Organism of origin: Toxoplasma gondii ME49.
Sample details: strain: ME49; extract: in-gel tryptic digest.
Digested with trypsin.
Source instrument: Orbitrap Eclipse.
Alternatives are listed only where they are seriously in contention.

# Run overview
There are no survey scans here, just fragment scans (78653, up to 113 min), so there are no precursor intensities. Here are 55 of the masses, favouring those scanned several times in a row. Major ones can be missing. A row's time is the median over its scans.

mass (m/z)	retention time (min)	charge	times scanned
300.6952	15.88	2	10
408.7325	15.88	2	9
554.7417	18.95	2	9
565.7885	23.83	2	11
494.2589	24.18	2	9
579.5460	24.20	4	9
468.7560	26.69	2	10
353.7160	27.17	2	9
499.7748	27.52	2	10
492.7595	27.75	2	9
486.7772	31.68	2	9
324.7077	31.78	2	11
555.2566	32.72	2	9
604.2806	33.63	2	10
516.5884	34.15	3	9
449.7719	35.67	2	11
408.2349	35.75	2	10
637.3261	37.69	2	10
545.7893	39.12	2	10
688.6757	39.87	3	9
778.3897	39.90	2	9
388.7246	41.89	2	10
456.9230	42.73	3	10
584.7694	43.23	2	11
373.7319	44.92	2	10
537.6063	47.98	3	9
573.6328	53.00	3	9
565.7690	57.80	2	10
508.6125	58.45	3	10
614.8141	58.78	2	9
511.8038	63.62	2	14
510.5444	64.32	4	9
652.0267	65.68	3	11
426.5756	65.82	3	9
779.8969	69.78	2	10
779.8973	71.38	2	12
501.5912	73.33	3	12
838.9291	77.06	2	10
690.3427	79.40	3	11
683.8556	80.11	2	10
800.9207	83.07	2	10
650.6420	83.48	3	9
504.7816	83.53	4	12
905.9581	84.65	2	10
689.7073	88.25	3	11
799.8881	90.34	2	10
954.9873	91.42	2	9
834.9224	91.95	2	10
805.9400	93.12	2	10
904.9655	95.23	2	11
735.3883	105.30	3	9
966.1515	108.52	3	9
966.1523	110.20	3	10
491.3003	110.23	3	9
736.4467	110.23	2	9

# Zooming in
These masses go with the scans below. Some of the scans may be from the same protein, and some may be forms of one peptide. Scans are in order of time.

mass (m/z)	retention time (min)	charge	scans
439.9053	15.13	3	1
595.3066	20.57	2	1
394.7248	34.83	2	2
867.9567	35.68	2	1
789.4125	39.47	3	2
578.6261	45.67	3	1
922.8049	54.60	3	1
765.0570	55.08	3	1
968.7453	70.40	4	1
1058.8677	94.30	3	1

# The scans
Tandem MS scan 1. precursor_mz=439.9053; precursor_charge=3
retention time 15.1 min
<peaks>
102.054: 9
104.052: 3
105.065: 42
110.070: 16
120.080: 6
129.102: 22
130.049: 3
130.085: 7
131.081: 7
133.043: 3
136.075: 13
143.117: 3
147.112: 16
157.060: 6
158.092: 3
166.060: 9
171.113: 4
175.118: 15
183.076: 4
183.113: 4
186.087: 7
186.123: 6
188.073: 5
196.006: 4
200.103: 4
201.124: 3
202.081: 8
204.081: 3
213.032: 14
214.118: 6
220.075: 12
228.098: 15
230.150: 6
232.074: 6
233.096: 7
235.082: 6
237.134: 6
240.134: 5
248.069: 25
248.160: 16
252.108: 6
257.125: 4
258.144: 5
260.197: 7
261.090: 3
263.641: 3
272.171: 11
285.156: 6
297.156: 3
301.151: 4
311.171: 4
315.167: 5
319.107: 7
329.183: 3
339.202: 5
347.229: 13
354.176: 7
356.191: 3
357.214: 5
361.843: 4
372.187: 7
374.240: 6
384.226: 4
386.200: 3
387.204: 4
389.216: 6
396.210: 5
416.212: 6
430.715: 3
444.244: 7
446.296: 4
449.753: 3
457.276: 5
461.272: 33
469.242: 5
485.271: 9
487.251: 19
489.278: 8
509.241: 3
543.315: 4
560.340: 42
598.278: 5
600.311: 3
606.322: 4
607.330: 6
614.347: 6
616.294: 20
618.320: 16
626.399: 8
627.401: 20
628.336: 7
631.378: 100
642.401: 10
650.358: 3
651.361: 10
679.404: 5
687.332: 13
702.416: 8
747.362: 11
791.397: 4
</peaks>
Annotation: 102.054 (immonium E); 129.102 (y1-H2O); 130.085 (y1-NH3); 147.112 (y1); 230.150 (a2); 240.134 (b2-H2O); 248.160 (y2); 257.125 (int(AAN)); 258.144 (b2); 285.156 (int(ANV)); 347.229 (y3); 356.191 (int(AANV)); 384.226 (int(ANVV)); 416.212 (b4); 446.296 (y4); 469.242 (b5-H2O); 487.251 (b5); 543.315 (y5-NH3); 560.340 (y5); 598.278 (b6-H2O); 614.347 (y6-NH3); 616.294 (b6); 631.378 (y6); 687.332 (b7); 702.416 (y7)
Assignment: KETGAEAANVVTK
Confidence in the match: 0.98

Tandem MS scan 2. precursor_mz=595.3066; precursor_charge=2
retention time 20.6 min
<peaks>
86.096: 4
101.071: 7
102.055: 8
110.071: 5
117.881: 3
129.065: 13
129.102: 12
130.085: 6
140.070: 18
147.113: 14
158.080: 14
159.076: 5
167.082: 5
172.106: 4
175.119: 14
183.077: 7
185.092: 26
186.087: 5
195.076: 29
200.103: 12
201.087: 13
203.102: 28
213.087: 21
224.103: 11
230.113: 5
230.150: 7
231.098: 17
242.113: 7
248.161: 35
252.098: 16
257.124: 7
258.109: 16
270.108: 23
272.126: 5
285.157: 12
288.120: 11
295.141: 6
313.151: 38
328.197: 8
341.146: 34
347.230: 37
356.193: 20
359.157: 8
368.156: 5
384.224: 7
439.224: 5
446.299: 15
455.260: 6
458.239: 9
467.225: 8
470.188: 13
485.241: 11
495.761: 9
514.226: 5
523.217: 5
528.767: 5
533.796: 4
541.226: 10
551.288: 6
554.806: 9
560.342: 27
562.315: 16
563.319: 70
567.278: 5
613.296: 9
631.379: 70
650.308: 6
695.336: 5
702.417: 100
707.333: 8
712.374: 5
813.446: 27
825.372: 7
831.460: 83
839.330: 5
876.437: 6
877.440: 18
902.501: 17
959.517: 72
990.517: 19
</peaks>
Compared with scan 1, this peptide measures about 128.10 Da lighter. Shared peaks include that scan's y1, y2, y3, y4, y5, y6 and y7. Moved by the same mass: scan 1's b4 to 288.120 (b3 here), b5 to 359.157 (b4 here).
Annotation: 101.071 (int(GA-CO)); 102.055 (a1); 129.065 (int(GA)); 129.102 (y1-H2O); 130.085 (y1-NH3); 147.113 (y1); 159.076 (int(TG)); 183.077 (int(AE-H2O)); 186.087 (int(AN)); 201.087 (int(AE)); 203.102 (a2); 213.087 (b2-H2O); 230.113 (int(TGA)); 230.150 (y2-H2O); 231.098 (b2); 248.161 (y2); 257.124 (int(AAN)); 258.109 (int(GAE)); 270.108 (b3-H2O); 272.126 (int(AEA)); 285.157 (int(ANV)); 288.120 (b3); 341.146 (b4-H2O); 347.230 (y3); 356.193 (int(AANV)); 359.157 (b4); 384.224 (int(ANVV)); 446.299 (y4); 470.188 (b5-H2O); 541.226 (b6-H2O); 560.342 (y5); 631.379 (y6); 702.417 (y7); 813.446 (y8-H2O); 825.372 (b9-H2O); 831.460 (y8); 902.501 (y9); 959.517 (y10)
Assignment: ETGAEAANVVTK
Confidence in the match: 0.99

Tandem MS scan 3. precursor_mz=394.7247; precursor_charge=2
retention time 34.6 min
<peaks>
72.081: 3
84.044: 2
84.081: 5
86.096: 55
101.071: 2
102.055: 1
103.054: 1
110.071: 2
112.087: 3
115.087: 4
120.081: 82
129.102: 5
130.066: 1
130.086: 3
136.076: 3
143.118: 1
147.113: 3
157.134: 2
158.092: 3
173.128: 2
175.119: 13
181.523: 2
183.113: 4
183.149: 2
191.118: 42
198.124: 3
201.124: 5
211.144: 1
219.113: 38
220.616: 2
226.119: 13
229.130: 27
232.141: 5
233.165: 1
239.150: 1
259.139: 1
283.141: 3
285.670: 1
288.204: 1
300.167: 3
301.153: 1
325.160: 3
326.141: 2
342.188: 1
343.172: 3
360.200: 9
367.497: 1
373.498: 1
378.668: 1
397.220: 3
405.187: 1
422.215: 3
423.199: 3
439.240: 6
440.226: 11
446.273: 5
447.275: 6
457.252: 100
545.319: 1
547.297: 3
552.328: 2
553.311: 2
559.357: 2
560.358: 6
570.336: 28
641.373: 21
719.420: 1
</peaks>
Annotation: 84.044 (immonium Q-NH3); 86.096 (immonium L/I); 101.071 (immonium Q); 112.087 (immonium R-NH3); 120.081 (immonium F); 158.092 (y1-NH3); 175.119 (y1); 183.149 (int(LP-CO)); 191.118 (a2); 198.124 (int(PQ-CO)); 211.144 (int(LP)); 219.113 (b2); 220.616 (y4-NH3^2); 226.119 (int(PQ)); 229.130 (y4^2); 232.141 (y2); 283.141 (int(PQG)); 285.670 (y5^2); 342.188 (y3-H2O); 343.172 (y3-NH3); 360.200 (y3); 439.240 (y4-H2O); 440.226 (y4-NH3); 457.252 (y4); 553.311 (y5-NH3); 570.336 (y5); 641.373 (y6)
Assignment: FALPQGR
Confidence in the match: 0.99

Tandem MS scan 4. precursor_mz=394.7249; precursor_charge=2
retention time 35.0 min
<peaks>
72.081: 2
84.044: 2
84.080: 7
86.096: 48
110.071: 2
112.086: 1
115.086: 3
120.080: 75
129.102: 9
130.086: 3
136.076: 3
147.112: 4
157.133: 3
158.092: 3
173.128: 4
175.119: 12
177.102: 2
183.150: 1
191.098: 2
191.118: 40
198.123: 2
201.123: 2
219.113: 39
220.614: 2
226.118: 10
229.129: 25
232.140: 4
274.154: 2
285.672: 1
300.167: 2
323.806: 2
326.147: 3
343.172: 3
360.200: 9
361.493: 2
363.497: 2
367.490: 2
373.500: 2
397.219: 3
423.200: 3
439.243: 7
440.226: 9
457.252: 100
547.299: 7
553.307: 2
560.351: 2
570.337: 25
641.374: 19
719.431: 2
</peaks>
The same precursor as scan 3 and at about the same time. The peaks in common include scan 3's y1, y2, y3, y4, y4^2, y5, y5^2 and y6.
Annotation: 84.044 (immonium Q-NH3); 86.096 (immonium L/I); 112.086 (immonium R-NH3); 120.080 (immonium F); 158.092 (y1-NH3); 175.119 (y1); 191.118 (a2); 198.123 (int(PQ-CO)); 219.113 (b2); 220.614 (y4-NH3^2); 226.118 (int(PQ)); 229.129 (y4^2); 232.140 (y2); 285.672 (y5^2); 343.172 (y3-NH3); 360.200 (y3); 439.243 (y4-H2O); 440.226 (y4-NH3); 457.252 (y4); 553.307 (y5-NH3); 570.337 (y5); 641.374 (y6)
Assignment: FALPQGR
Confidence in the match: 0.99

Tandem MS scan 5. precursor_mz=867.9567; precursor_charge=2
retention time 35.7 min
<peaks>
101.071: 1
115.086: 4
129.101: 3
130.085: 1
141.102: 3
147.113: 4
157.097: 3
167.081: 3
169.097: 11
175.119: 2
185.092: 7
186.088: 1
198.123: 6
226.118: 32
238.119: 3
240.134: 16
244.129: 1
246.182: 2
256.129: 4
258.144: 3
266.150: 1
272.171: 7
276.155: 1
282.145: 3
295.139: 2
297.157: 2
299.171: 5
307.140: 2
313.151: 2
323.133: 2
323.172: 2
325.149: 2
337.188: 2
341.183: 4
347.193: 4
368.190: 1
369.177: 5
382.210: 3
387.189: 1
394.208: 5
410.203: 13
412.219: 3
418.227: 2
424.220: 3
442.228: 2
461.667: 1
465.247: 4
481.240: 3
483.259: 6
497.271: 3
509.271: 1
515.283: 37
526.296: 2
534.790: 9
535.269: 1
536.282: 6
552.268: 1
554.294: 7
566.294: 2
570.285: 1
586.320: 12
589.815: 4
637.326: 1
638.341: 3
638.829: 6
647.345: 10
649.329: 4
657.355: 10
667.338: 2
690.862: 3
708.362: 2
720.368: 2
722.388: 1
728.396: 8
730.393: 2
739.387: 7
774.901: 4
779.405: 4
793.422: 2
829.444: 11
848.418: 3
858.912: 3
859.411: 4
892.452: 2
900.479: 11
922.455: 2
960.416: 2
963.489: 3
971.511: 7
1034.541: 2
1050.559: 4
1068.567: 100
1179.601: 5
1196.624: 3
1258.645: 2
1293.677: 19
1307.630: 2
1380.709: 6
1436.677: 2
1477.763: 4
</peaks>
Annotation: 101.071 (immonium Q); 129.101 (y1-H2O); 130.085 (y1-NH3); 147.113 (y1); 157.097 (int(PS-CO)); 167.081 (int(PS-H2O)); 169.097 (b2-H2O); 185.092 (int(PS)); 198.123 (int(PQ-CO)); 226.118 (int(PQ)); 238.119 (int(SAP-H2O)); 240.134 (b3-H2O); 244.129 (int(AAT)); 256.129 (int(SAP)); 258.144 (b3); 276.155 (y2); 282.145 (int(PSP)); 295.139 (int(SPQ-H2O)); 297.157 (int(QPA)); 313.151 (int(SPQ)); 323.172 (int(PQP)); 337.188 (b4-H2O); 341.183 (int(PAAT)); 347.193 (y3); 368.190 (int(QPAA)); 369.177 (int(PAAE)); 394.208 (int(PQPA)); 410.203 (int(PSPQ)); 412.219 (int(PAATA)); 418.227 (y4); 424.220 (b5-H2O); 442.228 (b5); 465.247 (int(PQPAA)); 483.259 (int(PAATAA)); 497.271 (y5-H2O); 515.283 (y5); 534.790 (y12^2); 566.294 (int(PQPAAT)); 586.320 (y6); 589.815 (y13-H2O^2); 638.341 (y14-H2O^2); 638.829 (y14-NH3^2); 647.345 (y14^2); 649.329 (b7-H2O); 657.355 (y7); 667.338 (b7); 690.862 (y15^2); 728.396 (y8); 739.387 (y16^2); 774.901 (y17^2); 829.444 (y9); 900.479 (y10); 971.511 (y11); 1050.559 (y12-H2O); 1068.567 (y12); 1179.601 (y13-NH3); 1196.624 (y13); 1293.677 (y14); 1380.709 (y15); 1477.763 (y16)
Assignment: VSAPSPQPAATAAAPAAEK
Confidence in the match: 0.99

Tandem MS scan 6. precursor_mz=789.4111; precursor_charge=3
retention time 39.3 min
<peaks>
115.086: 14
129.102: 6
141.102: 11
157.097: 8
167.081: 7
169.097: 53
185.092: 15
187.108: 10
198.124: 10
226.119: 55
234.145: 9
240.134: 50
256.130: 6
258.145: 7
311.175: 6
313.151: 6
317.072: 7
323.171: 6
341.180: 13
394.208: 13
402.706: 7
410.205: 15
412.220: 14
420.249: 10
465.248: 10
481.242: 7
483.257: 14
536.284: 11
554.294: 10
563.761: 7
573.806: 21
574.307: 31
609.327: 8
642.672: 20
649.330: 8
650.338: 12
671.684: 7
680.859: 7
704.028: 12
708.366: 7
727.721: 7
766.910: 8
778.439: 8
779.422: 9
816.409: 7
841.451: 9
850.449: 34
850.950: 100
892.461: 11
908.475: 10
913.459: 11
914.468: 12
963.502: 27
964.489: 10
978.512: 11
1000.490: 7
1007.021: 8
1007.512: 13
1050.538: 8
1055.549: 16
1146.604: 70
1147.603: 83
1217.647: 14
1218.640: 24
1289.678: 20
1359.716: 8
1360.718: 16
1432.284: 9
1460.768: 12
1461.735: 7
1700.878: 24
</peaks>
Against scan 5, the neutral mass is about 631.31 Da heavier. The peaks in common include scan 5's b3. Moved by the same mass: scan 5's y1 to 778.439 (y7 here), y3 to 978.512 (y9 here), y5 to 1146.604 (y11 here), y6 to 1217.647 (y12 here), y8 to 1359.716 (y14 here).
Annotation: 129.102 (y1-H2O); 169.097 (b2-H2O); 187.108 (b2); 234.145 (y2); 240.134 (b3-H2O); 256.130 (int(SAP)); 258.145 (b3); 311.175 (int(AAAP)); 313.151 (int(SPQ)); 323.171 (int(PQP)); 341.180 (int(PAAT)); 394.208 (int(PQPA)); 410.205 (int(PSPQ)); 412.220 (int(PAATA)); 420.249 (y4); 465.248 (int(PQPAA)); 481.242 (y9-NH3^2); 483.257 (int(PAATAA)); 573.806 (y11^2); 609.327 (y12^2); 649.330 (b7-H2O); 650.338 (y6); 778.439 (y7); 841.451 (y18-H2O^2); 850.449 (y18^2); 914.468 (y19^2); 978.512 (y9); 1007.512 (b11); 1146.604 (y11); 1147.603 (y11 13C); 1217.647 (y12); 1359.716 (y14); 1460.768 (y15)
Assignment: VSAPSPQPAATAAAPAAEKTESVSK
Confidence in the match: 0.99

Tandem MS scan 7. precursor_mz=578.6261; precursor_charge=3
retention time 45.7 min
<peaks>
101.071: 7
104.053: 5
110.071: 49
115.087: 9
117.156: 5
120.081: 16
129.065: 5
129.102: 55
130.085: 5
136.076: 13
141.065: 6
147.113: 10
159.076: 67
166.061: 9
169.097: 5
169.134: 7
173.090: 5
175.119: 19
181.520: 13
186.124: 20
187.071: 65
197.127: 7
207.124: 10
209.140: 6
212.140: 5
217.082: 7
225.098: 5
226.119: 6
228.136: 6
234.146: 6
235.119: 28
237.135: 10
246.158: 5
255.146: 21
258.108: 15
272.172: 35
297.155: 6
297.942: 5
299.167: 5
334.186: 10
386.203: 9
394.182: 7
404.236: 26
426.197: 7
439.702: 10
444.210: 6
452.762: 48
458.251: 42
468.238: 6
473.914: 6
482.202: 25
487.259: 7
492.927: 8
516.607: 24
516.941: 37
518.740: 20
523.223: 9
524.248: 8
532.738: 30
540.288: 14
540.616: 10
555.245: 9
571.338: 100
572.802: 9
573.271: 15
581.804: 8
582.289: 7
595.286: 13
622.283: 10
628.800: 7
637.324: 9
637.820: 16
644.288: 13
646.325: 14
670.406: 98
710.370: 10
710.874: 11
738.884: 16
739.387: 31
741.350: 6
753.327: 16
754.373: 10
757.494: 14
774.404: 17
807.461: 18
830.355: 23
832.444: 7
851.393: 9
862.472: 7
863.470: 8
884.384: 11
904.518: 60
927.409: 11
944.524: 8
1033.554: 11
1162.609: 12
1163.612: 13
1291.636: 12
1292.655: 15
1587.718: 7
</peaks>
Annotation: 101.071 (int(AG-CO)); 110.071 (immonium H); 129.065 (int(AG)); 159.076 (a2); 175.119 (y1); 186.124 (int(GK)); 187.071 (b2); 207.124 (int(PH-CO)); 209.140 (int(HV-CO)); 235.119 (int(PH)); 237.135 (int(HV)); 255.146 (y2-NH3); 258.108 (b3); 272.172 (y2); 334.186 (int(PHV)); 386.203 (int(AGKE)); 404.236 (y6^2); 426.197 (b5-NH3); 444.210 (int(GKEE)); 452.762 (y7^2); 458.251 (y3); 492.927 (y12^3); 516.607 (y13^3); 516.941 (y13^3 13C); 532.738 (b10^2); 555.245 (b6-NH3); 571.338 (y4); 572.802 (y9-H2O^2); 573.271 (b11-H2O^2); 581.804 (y9^2); 637.324 (y10-H2O^2); 637.820 (y10-NH3^2); 646.325 (y10^2); 670.406 (y5); 710.370 (y11^2); 710.874 (y11^2 13C); 738.884 (y12^2); 774.404 (y13^2); 807.461 (y6); 830.355 (b8); 904.518 (y7); 927.409 (b9); 1033.554 (y8); 1162.609 (y9); 1163.612 (y9 13C); 1291.636 (y10)
Assignment: DAAGKEEEPHVLWPR
Confidence in the match: 0.99

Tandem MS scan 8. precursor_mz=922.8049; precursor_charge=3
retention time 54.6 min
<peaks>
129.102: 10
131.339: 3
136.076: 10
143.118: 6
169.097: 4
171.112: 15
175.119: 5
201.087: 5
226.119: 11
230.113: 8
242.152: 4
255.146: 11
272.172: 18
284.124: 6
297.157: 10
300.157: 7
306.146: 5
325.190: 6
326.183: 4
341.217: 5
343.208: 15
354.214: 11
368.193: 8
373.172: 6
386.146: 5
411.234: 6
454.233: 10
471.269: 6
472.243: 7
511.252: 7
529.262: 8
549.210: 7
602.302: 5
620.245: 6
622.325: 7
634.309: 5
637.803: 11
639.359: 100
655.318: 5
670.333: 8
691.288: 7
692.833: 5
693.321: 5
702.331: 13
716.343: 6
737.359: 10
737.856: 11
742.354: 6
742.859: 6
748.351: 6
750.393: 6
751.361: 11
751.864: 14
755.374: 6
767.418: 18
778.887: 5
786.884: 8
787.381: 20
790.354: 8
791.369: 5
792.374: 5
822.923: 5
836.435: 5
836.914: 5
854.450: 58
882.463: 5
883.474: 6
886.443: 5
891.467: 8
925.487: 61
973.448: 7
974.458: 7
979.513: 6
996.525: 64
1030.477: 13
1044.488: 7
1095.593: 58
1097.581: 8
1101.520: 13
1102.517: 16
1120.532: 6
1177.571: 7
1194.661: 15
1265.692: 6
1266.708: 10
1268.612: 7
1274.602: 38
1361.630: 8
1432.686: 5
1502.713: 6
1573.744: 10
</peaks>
Annotation: 136.076 (immonium Y); 143.118 (a2); 169.097 (int(PA)); 171.112 (b2); 175.119 (y1); 201.087 (int(AE)); 226.119 (int(PQ)); 230.113 (int(TAG)); 242.152 (int(AAV)); 255.146 (y2-NH3); 272.172 (y2); 297.157 (int(QPA)); 300.157 (b3); 306.146 (int(YAA)); 326.183 (y3-NH3); 341.217 (int(AAVV)); 343.208 (y3); 354.214 (int(PQK)); 368.193 (int(PAQA)); 373.172 (int(AETA)); 411.234 (int(GPQK)); 454.233 (b5-H2O); 471.269 (y4); 472.243 (b5); 511.252 (b6-H2O); 529.262 (b6); 549.210 (int(PAGC[+57.0215]Y)); 622.325 (y6-NH3); 634.309 (b13^2); 639.359 (y6); 742.354 (b15-H2O^2); 742.859 (b15-H2O^2 13C); 751.361 (b15^2); 751.864 (b15^2 13C); 767.418 (y7); 786.884 (b16^2); 836.435 (y8-H2O); 854.450 (y8); 882.463 (b9); 883.474 (b9 13C); 925.487 (y9); 979.513 (b10); 996.525 (y10); 1095.593 (y11); 1194.661 (y12); 1265.692 (y13)
Assignment: VAETAGPQKPAGC[+57.0215]YAAVVAASQPAQAPR
Confidence in the match: 0.99

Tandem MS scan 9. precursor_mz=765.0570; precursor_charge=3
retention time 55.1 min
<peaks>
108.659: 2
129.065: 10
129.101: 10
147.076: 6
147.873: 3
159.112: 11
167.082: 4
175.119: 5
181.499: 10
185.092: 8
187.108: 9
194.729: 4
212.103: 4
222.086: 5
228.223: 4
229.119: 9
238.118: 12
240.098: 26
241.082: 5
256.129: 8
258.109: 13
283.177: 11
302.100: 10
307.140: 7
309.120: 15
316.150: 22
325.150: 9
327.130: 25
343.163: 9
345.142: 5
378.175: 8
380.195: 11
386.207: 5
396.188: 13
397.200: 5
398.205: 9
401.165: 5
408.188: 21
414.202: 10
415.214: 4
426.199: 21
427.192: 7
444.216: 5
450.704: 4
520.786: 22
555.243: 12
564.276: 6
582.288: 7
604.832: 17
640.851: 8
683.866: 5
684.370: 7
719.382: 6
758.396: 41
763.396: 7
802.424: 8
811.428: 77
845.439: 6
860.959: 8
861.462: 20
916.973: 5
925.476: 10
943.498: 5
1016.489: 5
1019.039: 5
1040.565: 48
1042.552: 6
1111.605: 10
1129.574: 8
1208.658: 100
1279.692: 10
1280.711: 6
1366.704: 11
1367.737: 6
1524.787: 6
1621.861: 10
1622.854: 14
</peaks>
Annotation: 159.112 (int(SV-CO)); 167.082 (int(PS-H2O)); 175.119 (y1); 185.092 (int(PS)); 187.108 (int(SV)); 229.119 (int(VE)); 238.118 (int(PSA-H2O)); 240.098 (b2-H2O); 241.082 (b2-NH3); 256.129 (int(PSA)); 258.109 (b2); 283.177 (int(PGK)); 316.150 (int(SVE)); 327.130 (b3-H2O); 343.163 (int(PSAS)); 345.142 (b3); 414.202 (int(PSASA)); 426.199 (b4-H2O); 444.216 (b4); 520.786 (y10^2); 555.243 (b5-H2O); 604.832 (y12^2); 683.866 (y14^2); 684.370 (y14^2 13C); 719.382 (y15^2); 758.396 (y7); 802.424 (y17-H2O^2); 811.428 (y17^2); 860.959 (y18^2); 916.973 (y19-NH3^2); 925.476 (y19^2); 943.498 (y9); 1040.565 (y10); 1111.605 (y11); 1208.658 (y12); 1279.692 (y13); 1366.704 (y14); 1524.787 (y16); 1621.861 (y17); 1622.854 (y17 13C)
Assignment: EQSVEVPSASAPAPGKPTGWAAR
Confidence in the match: 0.99

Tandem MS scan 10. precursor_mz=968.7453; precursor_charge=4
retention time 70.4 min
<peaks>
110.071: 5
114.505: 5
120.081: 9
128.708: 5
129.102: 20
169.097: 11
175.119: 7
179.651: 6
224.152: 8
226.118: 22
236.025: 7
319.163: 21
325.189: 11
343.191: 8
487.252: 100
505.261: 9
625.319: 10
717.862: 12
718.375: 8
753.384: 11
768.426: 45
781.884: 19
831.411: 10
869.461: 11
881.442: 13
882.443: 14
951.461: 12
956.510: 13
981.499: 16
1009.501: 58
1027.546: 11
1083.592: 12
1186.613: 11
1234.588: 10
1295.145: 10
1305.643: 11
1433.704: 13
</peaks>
Annotation: 120.081 (immonium F); 129.102 (y1-H2O); 169.097 (int(PA)); 226.118 (int(PQ)); 319.163 (y3); 325.189 (int(PVQ)); 343.191 (b2); 487.252 (y5); 505.261 (b9^2); 625.319 (b5); 753.384 (b7); 768.426 (y8); 869.461 (y9); 881.442 (b8); 882.443 (b8 13C); 956.510 (y10); 981.499 (a9); 1009.501 (b9); 1027.546 (y11); 1234.588 (b11); 1305.643 (b12); 1433.704 (b13)
Assignment: RWGPQAGQQPQAQQVAGGKPVQAAFEEASTPAIPAGDK
Confidence in the match: 0.90

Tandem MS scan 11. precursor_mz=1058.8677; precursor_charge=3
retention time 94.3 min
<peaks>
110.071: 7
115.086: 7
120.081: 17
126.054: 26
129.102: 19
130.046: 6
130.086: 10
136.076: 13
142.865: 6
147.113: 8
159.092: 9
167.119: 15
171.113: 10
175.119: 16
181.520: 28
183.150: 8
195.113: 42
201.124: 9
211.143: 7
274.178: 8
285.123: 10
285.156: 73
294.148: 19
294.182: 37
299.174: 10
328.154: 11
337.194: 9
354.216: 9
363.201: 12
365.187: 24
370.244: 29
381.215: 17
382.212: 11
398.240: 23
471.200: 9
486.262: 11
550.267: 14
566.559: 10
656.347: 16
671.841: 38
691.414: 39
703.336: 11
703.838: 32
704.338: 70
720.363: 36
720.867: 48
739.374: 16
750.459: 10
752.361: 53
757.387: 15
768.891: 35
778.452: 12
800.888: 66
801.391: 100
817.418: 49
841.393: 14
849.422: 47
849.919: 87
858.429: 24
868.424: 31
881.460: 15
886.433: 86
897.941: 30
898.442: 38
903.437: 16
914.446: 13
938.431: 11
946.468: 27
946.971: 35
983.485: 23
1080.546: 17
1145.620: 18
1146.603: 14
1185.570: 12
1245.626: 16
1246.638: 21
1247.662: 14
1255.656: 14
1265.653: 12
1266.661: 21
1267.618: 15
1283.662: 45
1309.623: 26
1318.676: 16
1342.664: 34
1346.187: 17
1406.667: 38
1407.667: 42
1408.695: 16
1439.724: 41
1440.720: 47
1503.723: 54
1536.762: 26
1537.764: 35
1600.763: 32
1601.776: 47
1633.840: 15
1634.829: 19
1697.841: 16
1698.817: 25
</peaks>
Annotation: 120.081 (immonium F); 129.102 (y1-H2O); 130.086 (y1-NH3); 147.113 (y1); 171.113 (b2); 285.156 (b3); 294.148 (y2); 294.182 (int(PPV)); 299.174 (int(LGQ)); 328.154 (int(TEP)); 365.187 (y3); 370.244 (a4); 381.215 (b4-NH3); 382.212 (int(GNLP)); 398.240 (b4); 550.267 (y5); 671.841 (y13-CH4SO^2); 691.414 (b7); 703.838 (y13^2); 720.363 (y14-CH4SO^2); 720.867 (y14-CH4SO^2 13C); 752.361 (y14^2); 768.891 (y15-CH4SO^2); 778.452 (b8); 800.888 (y15^2); 801.391 (y15^2 13C); 817.418 (y16-CH4SO^2); 849.422 (y16^2); 849.919 (y16^2 13C); 881.460 (y8); 897.941 (y17^2); 898.442 (y17^2 13C); 946.468 (y18^2); 946.971 (y18^2 13C); 1265.653 (b13-H2O); 1283.662 (b13); 1309.623 (y12); 1342.664 (y13-CH4SO); 1406.667 (y13); 1407.667 (y13 13C); 1439.724 (y14-CH4SO); 1440.720 (y14-CH4SO 13C); 1503.723 (y14); 1600.763 (y15); 1601.776 (y15 13C); 1697.841 (y16)
Assignment: LGNLPPVSAGFTEPPPPPPPSEDAFLGQAM[+15.9949]K
Confidence in the match: 0.99

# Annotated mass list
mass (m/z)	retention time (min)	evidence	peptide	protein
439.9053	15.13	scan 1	KETGAEAANVVTK	MIF4G domain-containing protein (S8GIM9)
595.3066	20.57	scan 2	ETGAEAANVVTK	MIF4G domain-containing protein (S8GIM9)
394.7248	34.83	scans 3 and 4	FALPQGR	MIF4G domain-containing protein (S8GIM9)
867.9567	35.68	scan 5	VSAPSPQPAATAAAPAAEK	MIF4G domain-containing protein (S8GIM9)
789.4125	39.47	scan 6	VSAPSPQPAATAAAPAAEKTESVSK	MIF4G domain-containing protein (S8GIM9)
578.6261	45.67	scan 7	DAAGKEEEPHVLWPR	MIF4G domain-containing protein (S8GIM9)
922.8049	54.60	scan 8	VAETAGPQKPAGC[+57.0215]YAAVVAASQPAQAPR	MIF4G domain-containing protein (S8GIM9)
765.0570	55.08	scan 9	EQSVEVPSASAPAPGKPTGWAAR	MIF4G domain-containing protein (S8GIM9)
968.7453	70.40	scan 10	RWGPQAGQQPQAQQVAGGKPVQAAFEEASTPAIPAGDK	MIF4G domain-containing protein (S8GIM9)
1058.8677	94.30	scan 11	LGNLPPVSAGFTEPPPPPPPSEDAFLGQAM[+15.9949]K	MIF4G domain-containing protein (S8GIM9)

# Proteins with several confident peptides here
- Scans 1, 2, 3, 4, 5, 6, 7, 8, 9, 10 and 11: 10 peptides of MIF4G domain-containing protein (TGME49_269180, S8GIM9). These scans cover residues 1045-1092, 1326-1391, 1427-1441, 1469-1475 and 1619-1662 of its 2668 residues.